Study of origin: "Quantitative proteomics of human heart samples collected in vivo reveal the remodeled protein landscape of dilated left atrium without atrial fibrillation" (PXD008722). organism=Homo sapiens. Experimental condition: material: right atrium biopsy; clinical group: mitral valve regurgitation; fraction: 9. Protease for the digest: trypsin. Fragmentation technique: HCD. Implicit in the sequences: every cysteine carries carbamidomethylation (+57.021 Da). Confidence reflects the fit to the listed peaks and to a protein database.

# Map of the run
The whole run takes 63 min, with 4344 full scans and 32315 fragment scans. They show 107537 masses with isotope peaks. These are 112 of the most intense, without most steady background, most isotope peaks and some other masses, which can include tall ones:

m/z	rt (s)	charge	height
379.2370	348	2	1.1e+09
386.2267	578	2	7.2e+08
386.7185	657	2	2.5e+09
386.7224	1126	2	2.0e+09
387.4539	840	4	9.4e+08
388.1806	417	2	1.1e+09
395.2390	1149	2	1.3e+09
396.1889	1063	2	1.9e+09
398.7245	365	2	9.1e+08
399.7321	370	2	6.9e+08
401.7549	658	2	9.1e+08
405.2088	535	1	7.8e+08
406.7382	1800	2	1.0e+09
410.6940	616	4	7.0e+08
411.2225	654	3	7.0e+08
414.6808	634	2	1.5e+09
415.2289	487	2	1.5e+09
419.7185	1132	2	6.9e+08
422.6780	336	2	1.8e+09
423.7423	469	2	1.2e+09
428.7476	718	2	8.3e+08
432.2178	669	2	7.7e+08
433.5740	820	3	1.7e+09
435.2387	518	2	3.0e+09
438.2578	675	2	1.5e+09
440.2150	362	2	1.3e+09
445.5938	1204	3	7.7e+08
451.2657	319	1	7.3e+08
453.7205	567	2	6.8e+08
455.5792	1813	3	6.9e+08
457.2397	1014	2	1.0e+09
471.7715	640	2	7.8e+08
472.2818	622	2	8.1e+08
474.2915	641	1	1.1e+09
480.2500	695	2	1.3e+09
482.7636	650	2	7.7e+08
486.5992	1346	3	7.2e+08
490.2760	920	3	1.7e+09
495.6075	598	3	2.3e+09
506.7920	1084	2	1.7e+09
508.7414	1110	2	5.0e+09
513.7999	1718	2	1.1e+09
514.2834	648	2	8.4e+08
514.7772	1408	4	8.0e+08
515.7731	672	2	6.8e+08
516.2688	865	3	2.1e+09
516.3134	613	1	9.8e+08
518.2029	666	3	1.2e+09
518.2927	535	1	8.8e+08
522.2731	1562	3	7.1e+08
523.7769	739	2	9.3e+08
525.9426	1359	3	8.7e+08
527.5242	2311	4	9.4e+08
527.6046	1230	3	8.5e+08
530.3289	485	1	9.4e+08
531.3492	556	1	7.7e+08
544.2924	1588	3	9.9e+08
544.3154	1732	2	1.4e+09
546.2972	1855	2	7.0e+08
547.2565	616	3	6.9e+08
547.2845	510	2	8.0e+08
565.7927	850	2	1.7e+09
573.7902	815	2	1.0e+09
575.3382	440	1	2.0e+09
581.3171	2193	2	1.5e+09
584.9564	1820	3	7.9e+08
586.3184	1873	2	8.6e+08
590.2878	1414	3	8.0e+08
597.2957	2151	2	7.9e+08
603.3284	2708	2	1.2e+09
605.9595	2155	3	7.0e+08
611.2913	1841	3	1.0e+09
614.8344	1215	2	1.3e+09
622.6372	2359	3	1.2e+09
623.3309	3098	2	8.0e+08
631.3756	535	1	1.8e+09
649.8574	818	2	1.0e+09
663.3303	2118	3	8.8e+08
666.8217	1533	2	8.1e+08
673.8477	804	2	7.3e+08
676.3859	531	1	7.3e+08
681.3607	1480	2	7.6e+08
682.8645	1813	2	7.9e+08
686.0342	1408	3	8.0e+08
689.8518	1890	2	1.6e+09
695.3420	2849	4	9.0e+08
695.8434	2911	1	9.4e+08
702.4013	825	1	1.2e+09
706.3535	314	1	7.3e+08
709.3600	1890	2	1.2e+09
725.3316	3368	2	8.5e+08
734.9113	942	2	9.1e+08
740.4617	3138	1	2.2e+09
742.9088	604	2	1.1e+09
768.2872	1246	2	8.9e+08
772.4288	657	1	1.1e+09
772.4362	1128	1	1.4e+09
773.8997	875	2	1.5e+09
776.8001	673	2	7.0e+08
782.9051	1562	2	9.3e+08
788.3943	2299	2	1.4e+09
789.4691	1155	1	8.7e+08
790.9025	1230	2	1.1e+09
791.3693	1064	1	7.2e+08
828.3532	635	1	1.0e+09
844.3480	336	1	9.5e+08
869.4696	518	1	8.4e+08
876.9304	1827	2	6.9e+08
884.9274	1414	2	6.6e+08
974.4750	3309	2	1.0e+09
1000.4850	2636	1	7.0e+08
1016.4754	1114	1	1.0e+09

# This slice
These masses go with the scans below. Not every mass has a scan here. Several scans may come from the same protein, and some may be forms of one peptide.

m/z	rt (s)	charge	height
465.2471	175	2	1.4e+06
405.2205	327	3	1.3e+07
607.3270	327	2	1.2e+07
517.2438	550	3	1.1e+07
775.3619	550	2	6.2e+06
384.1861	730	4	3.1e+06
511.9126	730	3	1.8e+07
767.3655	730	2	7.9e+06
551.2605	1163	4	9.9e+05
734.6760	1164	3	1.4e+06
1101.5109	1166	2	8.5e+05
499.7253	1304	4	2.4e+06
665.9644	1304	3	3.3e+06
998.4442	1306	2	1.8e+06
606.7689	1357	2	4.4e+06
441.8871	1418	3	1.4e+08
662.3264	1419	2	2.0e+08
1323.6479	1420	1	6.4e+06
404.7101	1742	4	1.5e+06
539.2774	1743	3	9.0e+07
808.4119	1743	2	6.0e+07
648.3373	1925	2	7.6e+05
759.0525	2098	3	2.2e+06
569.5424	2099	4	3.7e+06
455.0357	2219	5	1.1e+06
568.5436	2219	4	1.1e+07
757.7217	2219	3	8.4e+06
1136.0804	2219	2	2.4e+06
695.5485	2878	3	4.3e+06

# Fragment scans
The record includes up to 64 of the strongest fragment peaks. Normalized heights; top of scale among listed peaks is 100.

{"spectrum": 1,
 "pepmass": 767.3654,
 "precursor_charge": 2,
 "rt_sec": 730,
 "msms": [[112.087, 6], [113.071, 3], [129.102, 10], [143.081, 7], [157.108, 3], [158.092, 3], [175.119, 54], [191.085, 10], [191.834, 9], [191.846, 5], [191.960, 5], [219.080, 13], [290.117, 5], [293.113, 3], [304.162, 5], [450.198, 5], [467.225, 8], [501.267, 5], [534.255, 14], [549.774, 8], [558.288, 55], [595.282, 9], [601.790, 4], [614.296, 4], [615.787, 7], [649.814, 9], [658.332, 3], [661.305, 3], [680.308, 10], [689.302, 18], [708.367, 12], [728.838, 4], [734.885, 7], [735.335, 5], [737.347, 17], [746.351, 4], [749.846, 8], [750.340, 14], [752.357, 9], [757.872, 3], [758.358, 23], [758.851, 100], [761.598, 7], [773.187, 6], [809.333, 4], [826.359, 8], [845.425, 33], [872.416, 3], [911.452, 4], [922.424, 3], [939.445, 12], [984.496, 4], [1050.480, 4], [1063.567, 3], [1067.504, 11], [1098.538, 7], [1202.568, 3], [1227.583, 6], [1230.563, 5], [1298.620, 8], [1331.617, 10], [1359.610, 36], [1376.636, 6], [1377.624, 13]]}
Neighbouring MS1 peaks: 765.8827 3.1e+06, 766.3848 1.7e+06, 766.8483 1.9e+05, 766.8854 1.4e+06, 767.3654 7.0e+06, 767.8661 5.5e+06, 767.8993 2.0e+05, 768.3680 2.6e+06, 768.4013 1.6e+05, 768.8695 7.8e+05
Explained peaks: y1 +R 175.12; y2 +E 304.16; y3 +Y 467.23; y4 +Q 595.28; y5 +L 708.37; y6 +H 845.43; y7++ +R 501.27; y8++ +N 558.29; y10++ +AE 658.33; b2 +SM 219.08; b3 +A 290.12; b6 +ENR 689.30; b7 +H 826.36; b8 +L 939.45; b9 +Q 1067.50; b9++ 534.26; b10 +Y 1230.56; b10++ 615.79; b11 +E 1359.61; b11++ 680.31; y1-H2O 157.11; y1-NH3 158.09; y3-NH3 450.20; y7-NH3 984.50; y8-NH3 1098.54; y8-NH3++ 549.77; y9-NH3 1227.58; y9-NH3++ 614.30; y10-NH3 1298.62; y10-NH3++ 649.81; b7-NH3 809.33; b8-NH3 922.42; b9-NH3 1050.48; a2 191.09; a6 661.31; a8 911.45; a10 1202.57; a11 1331.62; prec-H2O++ 758.36; prec-NH3++ 758.85; YE internal 293.11; imm R-NH3 112.09
ID: SMAENRHLQYER - 0.99

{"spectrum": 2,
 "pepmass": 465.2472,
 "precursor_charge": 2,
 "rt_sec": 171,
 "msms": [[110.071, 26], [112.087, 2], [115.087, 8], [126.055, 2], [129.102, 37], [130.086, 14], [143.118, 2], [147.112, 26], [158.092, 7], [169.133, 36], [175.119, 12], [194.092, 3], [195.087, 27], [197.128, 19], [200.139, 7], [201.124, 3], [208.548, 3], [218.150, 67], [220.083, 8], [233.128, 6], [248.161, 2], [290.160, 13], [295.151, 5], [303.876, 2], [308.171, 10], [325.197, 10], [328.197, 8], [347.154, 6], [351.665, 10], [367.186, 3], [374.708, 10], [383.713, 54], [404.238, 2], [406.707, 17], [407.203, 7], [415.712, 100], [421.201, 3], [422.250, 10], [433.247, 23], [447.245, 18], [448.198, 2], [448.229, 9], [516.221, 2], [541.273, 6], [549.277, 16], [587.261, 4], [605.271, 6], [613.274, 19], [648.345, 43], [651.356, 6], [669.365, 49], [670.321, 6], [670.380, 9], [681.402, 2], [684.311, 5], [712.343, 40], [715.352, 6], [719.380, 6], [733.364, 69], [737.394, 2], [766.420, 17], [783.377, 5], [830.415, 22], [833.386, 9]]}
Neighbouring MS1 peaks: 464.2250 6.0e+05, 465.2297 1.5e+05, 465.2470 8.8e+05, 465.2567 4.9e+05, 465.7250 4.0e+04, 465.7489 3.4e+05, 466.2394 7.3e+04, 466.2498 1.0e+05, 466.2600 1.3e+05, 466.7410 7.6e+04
Explained peaks: y1 +K 147.11; y2 +A 218.15; y6 733.36; y6++ 367.19; y7 +P 830.42; y7++ 415.71; b2 +VP 197.13; b6 712.34; b7 +A 783.38; y1-H2O 129.10; y1-NH3 130.09; y2-H2O 200.14; y2-NH3 201.12; y6-CH4SO 669.37; y6-H2O 715.35; y7-CH4SO 766.42; y7-CH4SO++ 383.71; y7-H2O++ 406.71; y7-NH3++ 407.20; b6-CH4SO 648.35; b7-CH4SO 719.38; a2 169.13; prec-CH4SO++ 433.25; PRM[+15.9949]D internal 516.22; PRM[+15.9949]DA internal 587.26; PPRM[+15.9949]D internal 613.27; PPRM[+15.9949]DA internal 684.31; imm R-NH3 112.09
ID: VPPRM[+15.9949]DAK - 0.50; or something else - 0.50

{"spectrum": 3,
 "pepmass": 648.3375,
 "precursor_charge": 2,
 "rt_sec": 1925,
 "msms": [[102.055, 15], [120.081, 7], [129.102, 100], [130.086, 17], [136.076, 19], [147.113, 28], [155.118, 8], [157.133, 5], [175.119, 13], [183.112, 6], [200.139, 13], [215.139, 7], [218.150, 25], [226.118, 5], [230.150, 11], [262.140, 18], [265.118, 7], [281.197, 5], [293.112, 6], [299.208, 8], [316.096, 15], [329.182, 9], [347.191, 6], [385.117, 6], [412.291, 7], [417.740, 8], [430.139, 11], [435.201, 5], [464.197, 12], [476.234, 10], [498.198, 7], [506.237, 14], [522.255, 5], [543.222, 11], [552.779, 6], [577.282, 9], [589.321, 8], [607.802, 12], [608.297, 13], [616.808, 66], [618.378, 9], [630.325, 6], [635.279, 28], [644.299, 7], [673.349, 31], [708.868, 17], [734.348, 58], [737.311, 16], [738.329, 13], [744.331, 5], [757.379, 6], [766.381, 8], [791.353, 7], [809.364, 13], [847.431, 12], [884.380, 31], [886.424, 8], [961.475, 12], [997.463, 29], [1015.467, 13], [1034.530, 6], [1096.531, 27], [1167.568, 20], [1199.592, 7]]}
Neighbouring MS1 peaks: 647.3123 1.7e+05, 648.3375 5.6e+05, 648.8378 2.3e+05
Explained peaks: y1 +K 147.11; y2 +D 262.14; y4 +SD 464.20; y5 +L 577.28; y6 +C 737.31; y7 +F 884.38; y8 +L 997.46; y9 +V 1096.53; y10 +A 1167.57; b2 +KA 200.14; b3 +V 299.21; b4 +L 412.29; b9 1034.53; y1-H2O 129.10; y1-NH3 130.09; b2-NH3 183.11; b3-H2O 281.20; imm F 120.08
ID: KAVLFCLSDDK - 0.99
Further peaks fit a co-eluting peptide: EGM[+15.9949]NIVEAMER (2+, m/z 647.79): y1 175.12; y3 435.20; y4 506.24; y5 635.28; y6 734.35; y7 847.43; y8 961.48

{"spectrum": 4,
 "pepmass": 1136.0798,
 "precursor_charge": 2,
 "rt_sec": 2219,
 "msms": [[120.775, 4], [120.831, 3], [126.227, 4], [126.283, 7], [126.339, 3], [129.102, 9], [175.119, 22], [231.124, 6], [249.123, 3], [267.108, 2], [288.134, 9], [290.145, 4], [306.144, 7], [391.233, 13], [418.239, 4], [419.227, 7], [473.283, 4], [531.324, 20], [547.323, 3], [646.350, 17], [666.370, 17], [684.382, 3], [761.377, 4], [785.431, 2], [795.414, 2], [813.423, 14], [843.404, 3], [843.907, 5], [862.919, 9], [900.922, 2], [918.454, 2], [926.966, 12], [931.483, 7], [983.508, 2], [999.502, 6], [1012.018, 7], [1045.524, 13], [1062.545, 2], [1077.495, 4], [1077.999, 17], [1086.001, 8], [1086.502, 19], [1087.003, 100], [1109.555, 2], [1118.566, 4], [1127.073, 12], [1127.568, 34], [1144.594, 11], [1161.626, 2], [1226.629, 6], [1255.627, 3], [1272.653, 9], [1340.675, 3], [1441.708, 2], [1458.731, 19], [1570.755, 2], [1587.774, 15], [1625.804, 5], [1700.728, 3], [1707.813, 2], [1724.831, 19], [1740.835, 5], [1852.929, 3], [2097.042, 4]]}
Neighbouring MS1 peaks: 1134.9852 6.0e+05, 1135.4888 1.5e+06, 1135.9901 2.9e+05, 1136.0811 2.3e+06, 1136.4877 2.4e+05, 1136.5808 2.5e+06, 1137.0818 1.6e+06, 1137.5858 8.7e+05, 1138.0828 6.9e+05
Explained peaks: y1 +R 175.12; y2 +D 290.15; y3 +K 418.24; y4 +I 531.32; y5 +D 646.35; y6 +D 761.38; y8 +GL 931.48; y9 +N 1045.52; y10 +V 1144.59; y11 +Q 1272.65; y12 +W 1458.73; y13 +E 1587.77; y14 +H 1724.83; y14++ 862.92; y15 +K 1852.93; y15++ 926.97; y16++ +I 983.51; y17++ +G 1012.02; y18++ +T 1062.55; b2 +FT 249.12; b3 +G 306.14; b4 +I 419.23; b5 +K 547.32; b6 +H 684.38; b7 +E 813.42; b8 +W 999.50; b9 +Q 1127.57; b10 +V 1226.63; b11 +N 1340.68; b14 +GLD 1625.80; b15 +D 1740.84; b18 +IKD 2097.04; y11-NH3 1255.63; y12-NH3 1441.71; y13-NH3 1570.76; y14-NH3 1707.81; b3-H2O 288.13; b6-H2O 666.37; b7-H2O 795.41; b9-H2O 1109.56; b16-H2O++ 918.45; a4 391.23; a7 785.43; prec-H2O++ 1127.07; HE internal 267.11
ID: FTGIKHEWQVNGLDDIKDR - 0.99

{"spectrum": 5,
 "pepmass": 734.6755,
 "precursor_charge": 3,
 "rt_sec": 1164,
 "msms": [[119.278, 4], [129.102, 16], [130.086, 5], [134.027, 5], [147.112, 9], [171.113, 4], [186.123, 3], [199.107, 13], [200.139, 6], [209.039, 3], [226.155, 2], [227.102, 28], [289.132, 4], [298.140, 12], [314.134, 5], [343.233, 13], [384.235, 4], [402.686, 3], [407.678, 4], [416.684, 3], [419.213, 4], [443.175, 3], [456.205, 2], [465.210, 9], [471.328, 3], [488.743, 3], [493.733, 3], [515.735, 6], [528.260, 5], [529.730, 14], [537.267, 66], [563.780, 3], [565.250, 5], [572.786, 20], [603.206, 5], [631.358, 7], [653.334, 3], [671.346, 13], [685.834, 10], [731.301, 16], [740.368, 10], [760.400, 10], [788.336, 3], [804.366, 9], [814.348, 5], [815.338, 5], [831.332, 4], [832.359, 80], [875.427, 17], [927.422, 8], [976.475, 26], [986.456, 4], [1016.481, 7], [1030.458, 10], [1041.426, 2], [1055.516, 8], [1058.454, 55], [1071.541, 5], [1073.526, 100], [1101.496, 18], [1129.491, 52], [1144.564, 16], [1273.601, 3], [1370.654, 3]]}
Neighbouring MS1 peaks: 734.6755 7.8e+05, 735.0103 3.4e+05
Explained peaks: y1 +K 147.11; y3 +PV 343.23; y4 +K 471.33; y5 +C 631.36; y6 +E 760.40; y7 +D 875.43; y8 +T 976.48; y8++ 488.74; y9 +P 1073.53; y9++ 537.27; y10 +A 1144.56; y10++ 572.79; y11 +E 1273.60; y12 +P 1370.65; y12++ 685.83; b7 832.36; b7++ 416.68; b8++ +P 465.21; b9 +E 1058.45; b9++ 529.73; b10 +A 1129.49; b10++ 565.25; y1-H2O 129.10; y1-NH3 130.09; y9-H2O 1055.52; y9-H2O++ 528.26; y10-H2O++ 563.78; b7-H2O 814.35; b7-NH3 815.34; b7-H2O++ 407.68; b8-H2O++ 456.21; b9-NH3 1041.43; a7 804.37; a9 1030.46; a10 1101.50; PT-CO internal 171.11; PT internal 199.11; KP internal 226.16; PE internal 227.10; CK internal 289.13; PEA internal 298.14; PTD internal 314.13; PTDE internal 443.18; PTDEC internal 603.21; PTDECK internal 731.30
ID: N[+0.9840]LREGTCPEAPTDECKPVK - 0.85; or something else - 0.15

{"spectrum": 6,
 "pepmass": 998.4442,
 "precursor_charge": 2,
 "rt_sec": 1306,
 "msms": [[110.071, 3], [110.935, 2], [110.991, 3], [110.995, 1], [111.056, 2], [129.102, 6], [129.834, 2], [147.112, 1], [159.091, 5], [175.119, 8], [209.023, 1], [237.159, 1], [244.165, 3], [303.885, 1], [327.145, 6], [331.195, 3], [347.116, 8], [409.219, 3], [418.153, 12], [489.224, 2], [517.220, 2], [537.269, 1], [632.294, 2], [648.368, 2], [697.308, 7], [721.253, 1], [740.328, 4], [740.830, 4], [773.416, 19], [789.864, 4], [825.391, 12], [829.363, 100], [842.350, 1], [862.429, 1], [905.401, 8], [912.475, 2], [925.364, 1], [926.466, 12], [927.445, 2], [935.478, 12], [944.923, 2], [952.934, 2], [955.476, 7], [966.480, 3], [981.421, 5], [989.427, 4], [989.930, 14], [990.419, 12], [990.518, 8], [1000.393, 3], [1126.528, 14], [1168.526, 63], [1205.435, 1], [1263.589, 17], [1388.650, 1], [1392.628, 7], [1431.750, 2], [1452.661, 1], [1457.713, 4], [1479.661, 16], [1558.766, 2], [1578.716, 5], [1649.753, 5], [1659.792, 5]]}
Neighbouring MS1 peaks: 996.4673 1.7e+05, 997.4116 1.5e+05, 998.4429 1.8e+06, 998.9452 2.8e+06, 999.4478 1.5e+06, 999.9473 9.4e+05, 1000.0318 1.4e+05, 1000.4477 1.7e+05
Explained peaks: y1 +R 175.12; y3 +SF 409.22; y4 +Q 537.27; y5 +C 697.31; y6 +K 825.39; y9 +EAT 1126.53; y10 +H 1263.59; y10++ 632.29; y11 +E 1392.63; y12 +S 1479.66; y12++ 740.33; y13 +V 1578.72; y13++ 789.86; y14 +A 1649.75; y15++ +C 905.40; b2 +WC 347.12; b3 +A 418.15; b4 +V 517.22; a4 489.22; prec-H2O++ 989.43; prec-NH3++ 989.93; imm H 110.07; imm W 159.09; y12++ isotope 740.83
ID: WCAVSEHEATKCQSFR - 0.99

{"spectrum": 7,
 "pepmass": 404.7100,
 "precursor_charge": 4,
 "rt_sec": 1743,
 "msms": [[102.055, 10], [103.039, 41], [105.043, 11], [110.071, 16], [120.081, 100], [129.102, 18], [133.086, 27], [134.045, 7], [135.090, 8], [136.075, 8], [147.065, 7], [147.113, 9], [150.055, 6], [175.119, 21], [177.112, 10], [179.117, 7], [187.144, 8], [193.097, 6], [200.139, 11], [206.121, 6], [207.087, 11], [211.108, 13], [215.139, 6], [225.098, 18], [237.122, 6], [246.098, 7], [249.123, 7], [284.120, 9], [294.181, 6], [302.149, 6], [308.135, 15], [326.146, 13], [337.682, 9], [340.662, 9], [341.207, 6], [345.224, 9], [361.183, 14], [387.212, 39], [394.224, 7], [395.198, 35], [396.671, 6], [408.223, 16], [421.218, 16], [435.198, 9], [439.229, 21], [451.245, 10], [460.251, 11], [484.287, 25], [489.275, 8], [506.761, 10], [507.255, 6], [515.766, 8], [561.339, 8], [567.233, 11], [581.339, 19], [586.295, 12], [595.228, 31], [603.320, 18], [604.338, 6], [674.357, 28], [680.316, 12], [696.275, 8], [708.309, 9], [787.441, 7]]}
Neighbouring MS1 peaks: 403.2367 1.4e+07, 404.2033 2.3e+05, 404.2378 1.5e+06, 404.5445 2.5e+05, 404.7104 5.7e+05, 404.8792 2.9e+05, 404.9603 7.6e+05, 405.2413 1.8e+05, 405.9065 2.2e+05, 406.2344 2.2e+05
Explained peaks: y1 +R 175.12; y3 +AD 361.18; y4 +K 489.28; y5 +N 603.32; y6 +A 674.36; y6++ 337.68; y7 +L 787.44; y7++ 394.22; y8++ +N 451.25; y9++ +E 515.77; b2 +HS 225.10; b3 +T 326.15; b4 +I 439.23; b5 +F 586.30; b9++ 507.26; y9-H2O++ 506.76; b2-H2O 207.09; b3-H2O 308.14; b4-H2O 421.22; TI-CO internal 187.14; KA internal 200.14; TI internal 215.14; imm E 102.06; imm H 110.07; imm F 120.08
ID: HSTIFENLANKADR - 0.99

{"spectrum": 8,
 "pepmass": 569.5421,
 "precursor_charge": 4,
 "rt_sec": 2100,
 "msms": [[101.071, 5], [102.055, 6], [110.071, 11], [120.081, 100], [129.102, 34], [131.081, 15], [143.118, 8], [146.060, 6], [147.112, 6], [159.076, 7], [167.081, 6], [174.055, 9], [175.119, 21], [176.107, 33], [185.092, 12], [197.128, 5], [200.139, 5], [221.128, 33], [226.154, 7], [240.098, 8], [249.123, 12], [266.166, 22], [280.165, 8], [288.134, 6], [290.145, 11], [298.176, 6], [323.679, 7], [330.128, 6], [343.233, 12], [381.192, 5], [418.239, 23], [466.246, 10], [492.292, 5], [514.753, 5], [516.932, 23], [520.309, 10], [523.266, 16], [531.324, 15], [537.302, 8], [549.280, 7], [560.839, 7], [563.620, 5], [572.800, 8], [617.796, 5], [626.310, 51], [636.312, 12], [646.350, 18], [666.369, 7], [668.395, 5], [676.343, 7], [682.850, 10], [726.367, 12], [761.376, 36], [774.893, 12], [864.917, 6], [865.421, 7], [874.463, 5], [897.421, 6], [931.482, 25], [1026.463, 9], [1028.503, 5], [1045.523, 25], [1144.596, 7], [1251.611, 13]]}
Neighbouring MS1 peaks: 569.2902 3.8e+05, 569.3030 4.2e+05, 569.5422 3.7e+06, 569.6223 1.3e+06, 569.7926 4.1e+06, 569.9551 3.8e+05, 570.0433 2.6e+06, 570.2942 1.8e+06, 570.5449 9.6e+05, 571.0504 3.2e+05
Compared with scan 4, the neutral mass is about 3.99 Da heavier. The peaks in common include that scan's y2, y3, y4, y5, y6, y8, y9 and y10. Moved by the same mass, divided by the ion's charge: that scan's y14++ to 864.92.
Explained peaks: y1 +R 175.12; y2 +D 290.15; y3 +K 418.24; y4 +I 531.32; y4++ 266.17; y5 +D 646.35; y5++ 323.68; y6 +D 761.38; y6++ 381.19; y7 +L 874.46; y8 +G 931.48; y8++ 466.25; y9 +N 1045.52; y9++ 523.27; y10 +V 1144.60; y10++ 572.80; y14++ 864.92; y17+++ +GIK 676.34; b2 +FT 249.12; y9-NH3 1028.50; y9-NH3++ 514.75; b3-H2O 288.13; b6-H2O 666.37; a2 221.13; TG-CO internal 131.08; TG internal 159.08; imm Q 101.07; imm E 102.06; imm H 110.07; imm F 120.08; y14++ isotope 865.42
ID: FTGIKHEW[+3.9949]QVNGLDDIKDR - 0.85; or something else - 0.15

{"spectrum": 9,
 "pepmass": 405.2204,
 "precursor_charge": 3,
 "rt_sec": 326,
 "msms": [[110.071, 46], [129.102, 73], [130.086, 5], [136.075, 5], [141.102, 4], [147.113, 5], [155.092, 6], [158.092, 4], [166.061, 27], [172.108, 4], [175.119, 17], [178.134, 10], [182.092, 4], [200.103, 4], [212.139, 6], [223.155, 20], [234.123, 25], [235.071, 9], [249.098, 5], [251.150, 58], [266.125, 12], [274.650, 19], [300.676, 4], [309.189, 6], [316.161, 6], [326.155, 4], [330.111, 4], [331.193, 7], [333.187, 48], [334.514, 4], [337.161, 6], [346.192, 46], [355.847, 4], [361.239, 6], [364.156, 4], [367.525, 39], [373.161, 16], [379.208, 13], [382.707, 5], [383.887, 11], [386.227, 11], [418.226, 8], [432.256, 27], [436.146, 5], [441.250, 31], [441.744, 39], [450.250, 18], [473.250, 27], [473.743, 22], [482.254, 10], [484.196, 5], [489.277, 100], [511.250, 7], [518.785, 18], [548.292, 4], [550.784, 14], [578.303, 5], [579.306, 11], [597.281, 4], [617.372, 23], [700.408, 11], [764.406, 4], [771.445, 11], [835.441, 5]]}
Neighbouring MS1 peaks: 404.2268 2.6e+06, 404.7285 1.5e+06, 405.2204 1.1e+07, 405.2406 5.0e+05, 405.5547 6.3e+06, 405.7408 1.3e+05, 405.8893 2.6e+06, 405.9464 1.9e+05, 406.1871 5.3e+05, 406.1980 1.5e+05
Explained peaks: y1 +R 175.12; y3 +GT 333.19; y4 +V 432.26; y5 +G 489.28; y6 +K 617.37; y6++ 309.19; y7 +M[+15.9949] 764.41; y7++ 382.71; y8 +A 835.44; y8++ 418.23; y9++ +Q 482.25; y10++ +H 550.78; y10+++ 367.53; b2 +LH 251.15; b3 +Q 379.21; b5 +AM[+15.9949] 597.28; y1-NH3 158.09; y3-NH3 316.16; y6-NH3++ 300.68; y7-CH4SO 700.41; y8-CH4SO 771.45; y8-CH4SO++ 386.23; y9-H2O++ 473.25; y9-NH3++ 473.74; y10-CH4SO++ 518.79; a2 223.16; prec-CH4SO+++ 383.89; QA-CO internal 172.11; QA internal 200.10; HQ internal 266.13; HQA internal 337.16; HQAM[+15.9949] internal 484.20; imm H 110.07
ID: LHQAM[+15.9949]KGVGTR - 0.99

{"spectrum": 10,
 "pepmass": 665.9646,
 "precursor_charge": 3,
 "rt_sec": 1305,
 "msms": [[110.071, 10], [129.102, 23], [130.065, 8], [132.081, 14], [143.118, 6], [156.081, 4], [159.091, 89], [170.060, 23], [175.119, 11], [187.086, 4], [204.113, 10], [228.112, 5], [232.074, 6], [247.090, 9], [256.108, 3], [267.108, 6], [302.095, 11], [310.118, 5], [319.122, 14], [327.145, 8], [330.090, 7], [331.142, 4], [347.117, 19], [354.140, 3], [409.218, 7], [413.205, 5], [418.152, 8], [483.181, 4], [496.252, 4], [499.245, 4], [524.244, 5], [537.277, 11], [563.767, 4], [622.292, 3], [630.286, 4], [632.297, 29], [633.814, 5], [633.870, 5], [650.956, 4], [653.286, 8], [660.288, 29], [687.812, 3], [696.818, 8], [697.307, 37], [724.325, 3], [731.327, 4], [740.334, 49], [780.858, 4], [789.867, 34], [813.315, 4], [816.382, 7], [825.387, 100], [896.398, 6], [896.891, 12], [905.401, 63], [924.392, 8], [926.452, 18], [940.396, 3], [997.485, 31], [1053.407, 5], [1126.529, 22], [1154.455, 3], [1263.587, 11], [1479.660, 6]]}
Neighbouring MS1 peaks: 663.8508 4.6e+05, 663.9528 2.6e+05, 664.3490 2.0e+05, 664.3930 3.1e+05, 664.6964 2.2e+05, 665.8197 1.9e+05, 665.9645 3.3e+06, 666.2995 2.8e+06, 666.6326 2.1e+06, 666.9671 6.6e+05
Same neutral mass as scan 6, at another charge and at about the same time. Recurring here: that scan's y5, y9, y10, y10++, y12, y12++, y13++ and y15++.
Explained peaks: y1 +R 175.12; y3 +SF 409.22; y4 +Q 537.28; y5 +C 697.31; y6++ +K 413.21; y7 +T 926.45; y8 +A 997.49; y8++ 499.25; y9 +E 1126.53; y9++ 563.77; y10 +H 1263.59; y10++ 632.30; y11++ +E 696.82; y12 +S 1479.66; y12++ 740.33; y13++ +V 789.87; y15++ +CA 905.40; b2 +WC 347.12; b3 +A 418.15; y11-H2O++ 687.81; y12-H2O++ 731.33; y13-H2O++ 780.86; y14-H2O++ 816.38; y15-H2O++ 896.40; y15-NH3++ 896.89; a2 319.12; prec-NH3+++ 660.29; CA internal 232.07; EH internal 267.11; CAV internal 331.14; SEH internal 354.14; SEHE internal 483.18; imm H 110.07; imm W 159.09
ID: WCAVSEHEATKCQSFR - 0.99

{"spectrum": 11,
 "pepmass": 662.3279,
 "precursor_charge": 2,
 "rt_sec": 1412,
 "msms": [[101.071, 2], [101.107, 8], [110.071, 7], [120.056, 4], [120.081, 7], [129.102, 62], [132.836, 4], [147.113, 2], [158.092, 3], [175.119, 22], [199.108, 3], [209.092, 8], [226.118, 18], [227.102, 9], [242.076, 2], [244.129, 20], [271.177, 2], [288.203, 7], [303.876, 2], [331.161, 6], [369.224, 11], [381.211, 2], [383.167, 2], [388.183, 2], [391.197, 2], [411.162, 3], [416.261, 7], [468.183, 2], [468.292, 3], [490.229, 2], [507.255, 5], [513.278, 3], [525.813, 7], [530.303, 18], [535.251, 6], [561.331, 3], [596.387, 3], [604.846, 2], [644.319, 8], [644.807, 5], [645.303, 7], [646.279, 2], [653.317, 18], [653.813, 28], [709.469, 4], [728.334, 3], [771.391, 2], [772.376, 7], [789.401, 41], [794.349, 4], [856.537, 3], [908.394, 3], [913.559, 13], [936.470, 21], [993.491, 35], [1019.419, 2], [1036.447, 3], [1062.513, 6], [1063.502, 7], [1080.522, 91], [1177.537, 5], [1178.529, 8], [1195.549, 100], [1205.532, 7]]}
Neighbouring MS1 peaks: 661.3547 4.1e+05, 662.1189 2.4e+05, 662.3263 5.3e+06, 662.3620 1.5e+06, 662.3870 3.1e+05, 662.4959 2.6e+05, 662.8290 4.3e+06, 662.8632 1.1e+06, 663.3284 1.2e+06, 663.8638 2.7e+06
Explained peaks: y1 +R 175.12; y2 +L 288.20; y3 +Q 416.26; y4 +N 530.30; y6 +QM 789.40; y7 +F 936.47; y8 +G 993.49; y9 +S 1080.52; y10 +D 1195.55; b2 +KD 244.13; b3 +S 331.16; b4 +G 388.18; b5 +F 535.25; b7 +QM 794.35; b8 +N 908.39; b9 +Q 1036.45; y1-NH3 158.09; y2-NH3 271.18; y4-NH3 513.28; y5-NH3 644.32; y6-NH3 772.38; y9-H2O 1062.51; y9-NH3 1063.50; y10-H2O 1177.54; y10-NH3 1178.53; b2-H2O 226.12; b2-NH3 227.10; b6-H2O 645.30; b6-NH3 646.28; b9-NH3 1019.42; a1 101.11; a5 507.26; prec-H2O++ 653.32; prec-NH3++ 653.81; imm Q 101.07; imm F 120.08
ID: KDSGFQMNQLR - 0.99
Further peaks fit a co-eluting peptide: DSAHGFLKVPPR (2+, m/z 662.36): y3 369.22; b4 411.16; b5 468.18; y4 468.29; y5 596.39; y6 709.47; b7 728.33; y7 856.54; y8 913.56

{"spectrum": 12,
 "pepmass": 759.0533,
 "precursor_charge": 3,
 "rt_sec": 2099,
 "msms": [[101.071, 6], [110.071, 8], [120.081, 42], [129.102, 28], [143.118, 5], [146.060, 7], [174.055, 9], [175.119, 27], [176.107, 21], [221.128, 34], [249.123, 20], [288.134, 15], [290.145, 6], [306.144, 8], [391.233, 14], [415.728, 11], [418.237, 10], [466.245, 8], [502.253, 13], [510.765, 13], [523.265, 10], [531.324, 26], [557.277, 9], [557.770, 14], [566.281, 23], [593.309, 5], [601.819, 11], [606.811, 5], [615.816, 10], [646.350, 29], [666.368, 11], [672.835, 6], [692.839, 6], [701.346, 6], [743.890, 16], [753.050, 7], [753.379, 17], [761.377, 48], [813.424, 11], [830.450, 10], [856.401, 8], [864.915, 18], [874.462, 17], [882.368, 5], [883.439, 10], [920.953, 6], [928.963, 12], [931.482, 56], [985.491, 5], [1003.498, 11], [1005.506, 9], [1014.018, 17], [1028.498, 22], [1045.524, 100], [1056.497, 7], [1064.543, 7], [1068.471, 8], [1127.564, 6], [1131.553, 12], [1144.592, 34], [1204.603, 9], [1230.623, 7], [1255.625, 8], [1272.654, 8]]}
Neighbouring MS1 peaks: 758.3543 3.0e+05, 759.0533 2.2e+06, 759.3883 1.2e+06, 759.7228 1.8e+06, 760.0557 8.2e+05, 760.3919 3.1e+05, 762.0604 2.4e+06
Same neutral mass as scan 8, in a different charge state and at about the same time. Recurring here: that scan's y6, y7, y8, y8++, y9, y9++, y10 and y14++.
Explained peaks: y1 +R 175.12; y2 +D 290.15; y3 +K 418.24; y4 +I 531.32; y5 +D 646.35; y6 +D 761.38; y7 +L 874.46; y8 +G 931.48; y8++ 466.25; y9 +N 1045.52; y9++ 523.27; y10 +V 1144.59; y11 +Q 1272.65; y14++ +HEW[+3.9949] 864.92; y15++ +K 928.96; y17++ +GI 1014.02; y18++ +T 1064.54; b2 +FT 249.12; b3 +G 306.14; b7 813.42; b8 +W[+3.9949] 1003.50; b8++ 502.25; b9 +Q 1131.55; b9++ 566.28; b10 +V 1230.62; b10++ 615.82; b11++ +N 672.84; b12++ +G 701.35; y9-NH3 1028.50; y10-NH3 1127.56; y11-NH3 1255.63; y14-NH3++ 856.40; y17-NH3++ 1005.51; b3-H2O 288.13; b6-H2O 666.37; b9-H2O++ 557.28; b9-NH3++ 557.77; b10-H2O++ 606.81; b12-NH3++ 692.84; b16-NH3++ 920.95; a2 221.13; prec-H2O+++ 753.05; prec-NH3+++ 753.38; imm Q 101.07; imm H 110.07; imm F 120.08
ID: FTGIKHEW[+3.9949]QVNGLDDIKDR - 0.90

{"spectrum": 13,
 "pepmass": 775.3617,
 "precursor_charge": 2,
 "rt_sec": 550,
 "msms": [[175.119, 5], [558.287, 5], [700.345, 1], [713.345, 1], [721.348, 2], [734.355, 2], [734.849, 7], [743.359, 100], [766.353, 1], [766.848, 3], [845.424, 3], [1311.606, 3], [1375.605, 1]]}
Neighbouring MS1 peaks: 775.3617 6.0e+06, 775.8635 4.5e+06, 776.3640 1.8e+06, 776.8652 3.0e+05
Compared with scan 1, this peptide measures about 15.99 Da heavier. Shared peaks include that scan's y1, y6 and y8++. Moved by the same mass: that scan's b11 to 1375.61.
Explained peaks: y1 +R 175.12; y6 845.42; y8++ +NR 558.29; b11 1375.61; b11-CH4SO 1311.61; prec-CH4SO++ 743.36; prec-H2O++ 766.35; prec-NH3++ 766.85
ID: SM[+15.9949]AENRHLQYER - 0.90

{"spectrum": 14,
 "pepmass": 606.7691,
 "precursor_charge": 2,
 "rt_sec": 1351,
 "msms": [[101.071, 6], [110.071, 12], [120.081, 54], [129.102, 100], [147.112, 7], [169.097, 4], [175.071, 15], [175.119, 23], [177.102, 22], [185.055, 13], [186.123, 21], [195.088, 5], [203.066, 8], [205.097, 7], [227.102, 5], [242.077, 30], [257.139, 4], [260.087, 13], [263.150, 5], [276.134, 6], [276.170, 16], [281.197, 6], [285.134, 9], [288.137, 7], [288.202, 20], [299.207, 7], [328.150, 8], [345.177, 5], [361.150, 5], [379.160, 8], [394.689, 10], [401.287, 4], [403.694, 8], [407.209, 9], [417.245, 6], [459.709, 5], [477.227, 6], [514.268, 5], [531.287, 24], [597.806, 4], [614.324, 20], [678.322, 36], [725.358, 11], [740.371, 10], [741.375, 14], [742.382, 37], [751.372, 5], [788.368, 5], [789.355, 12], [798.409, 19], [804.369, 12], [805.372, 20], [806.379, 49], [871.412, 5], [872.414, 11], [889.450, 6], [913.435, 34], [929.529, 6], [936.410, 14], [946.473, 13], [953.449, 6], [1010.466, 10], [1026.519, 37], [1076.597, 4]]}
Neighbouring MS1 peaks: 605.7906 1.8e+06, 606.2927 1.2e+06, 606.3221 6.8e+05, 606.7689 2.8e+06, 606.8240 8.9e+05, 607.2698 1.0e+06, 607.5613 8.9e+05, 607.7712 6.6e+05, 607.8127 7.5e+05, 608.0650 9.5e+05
Explained peaks: y1 +R 175.12; y2 +L 288.20; y3 +Q[+0.9840] 417.25; y4 +N 531.29; y5 +M[+15.9949] 678.32; y6 +Q 806.38; y6++ 403.69; y7 +F 953.45; y7++ 477.23; y8 +G 1010.47; b2 +DS 203.07; b3 +G 260.09; y5-CH4SO 614.32; y6-CH4SO 742.38; y6-NH3 789.36; y7-CH4SO 889.45; y8-CH4SO 946.47; b2-H2O 185.06; b3-H2O 242.08; a2 175.07; imm Q 101.07; imm F 120.08
ID: DSGFQM[+15.9949]NQ[+0.9840]LR - 0.95

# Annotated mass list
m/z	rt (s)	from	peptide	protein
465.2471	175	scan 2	VPPRM[+15.9949]DAK (uncertain)	TF, if the peptide is right
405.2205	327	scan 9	LHQAM[+15.9949]KGVGTR	ANXA1
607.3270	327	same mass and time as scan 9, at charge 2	LHQAM[+15.9949]KGVGTR	ANXA1
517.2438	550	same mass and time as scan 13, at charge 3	SM[+15.9949]AENRHLQYER	TMT1B
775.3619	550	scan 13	SM[+15.9949]AENRHLQYER	TMT1B
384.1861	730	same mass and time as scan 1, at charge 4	SMAENRHLQYER	TMT1B
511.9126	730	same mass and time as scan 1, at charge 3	SMAENRHLQYER	TMT1B
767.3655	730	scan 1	SMAENRHLQYER	TMT1B
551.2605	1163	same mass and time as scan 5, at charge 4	N[+0.9840]LREGTCPEAPTDECKPVK	TF
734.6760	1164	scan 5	N[+0.9840]LREGTCPEAPTDECKPVK	TF
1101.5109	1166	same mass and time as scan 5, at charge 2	N[+0.9840]LREGTCPEAPTDECKPVK	TF
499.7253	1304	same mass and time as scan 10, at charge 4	WCAVSEHEATKCQSFR	TF
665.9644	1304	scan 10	WCAVSEHEATKCQSFR	TF
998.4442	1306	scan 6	WCAVSEHEATKCQSFR	TF
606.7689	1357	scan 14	DSGFQM[+15.9949]NQ[+0.9840]LR	TF
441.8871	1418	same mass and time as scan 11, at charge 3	KDSGFQMNQLR	TF
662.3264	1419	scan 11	KDSGFQMNQLR	TF
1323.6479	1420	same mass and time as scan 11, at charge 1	KDSGFQMNQLR	TF
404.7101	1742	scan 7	HSTIFENLANKADR	TF
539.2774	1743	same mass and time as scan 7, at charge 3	HSTIFENLANKADR	TF
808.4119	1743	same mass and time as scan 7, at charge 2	HSTIFENLANKADR	TF
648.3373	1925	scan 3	KAVLFCLSDDK	CFL2
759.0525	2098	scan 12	FTGIKHEW[+3.9949]QVNGLDDIKDR	CFL2
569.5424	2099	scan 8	FTGIKHEW[+3.9949]QVNGLDDIKDR	CFL2
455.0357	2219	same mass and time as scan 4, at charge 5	FTGIKHEWQVNGLDDIKDR	CFL2
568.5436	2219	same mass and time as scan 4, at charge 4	FTGIKHEWQVNGLDDIKDR	CFL2
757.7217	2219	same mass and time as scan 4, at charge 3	FTGIKHEWQVNGLDDIKDR	CFL2
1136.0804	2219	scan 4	FTGIKHEWQVNGLDDIKDR	CFL2
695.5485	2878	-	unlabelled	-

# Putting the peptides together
- Scans 3, 4, 8 and 12: 2 peptides of Cofilin-2 (CFL2, Q9Y281). These scans cover residues 34-44 and 128-146 of its 166 residues.
- Scans 5, 6, 7, 10, 11 and 14: 5 peptides of Serotransferrin (TF, P02787). These scans cover residues 27-42, 122-132, 226-239 and 344-362 of its 698 residues. Scan 2 may belong here too.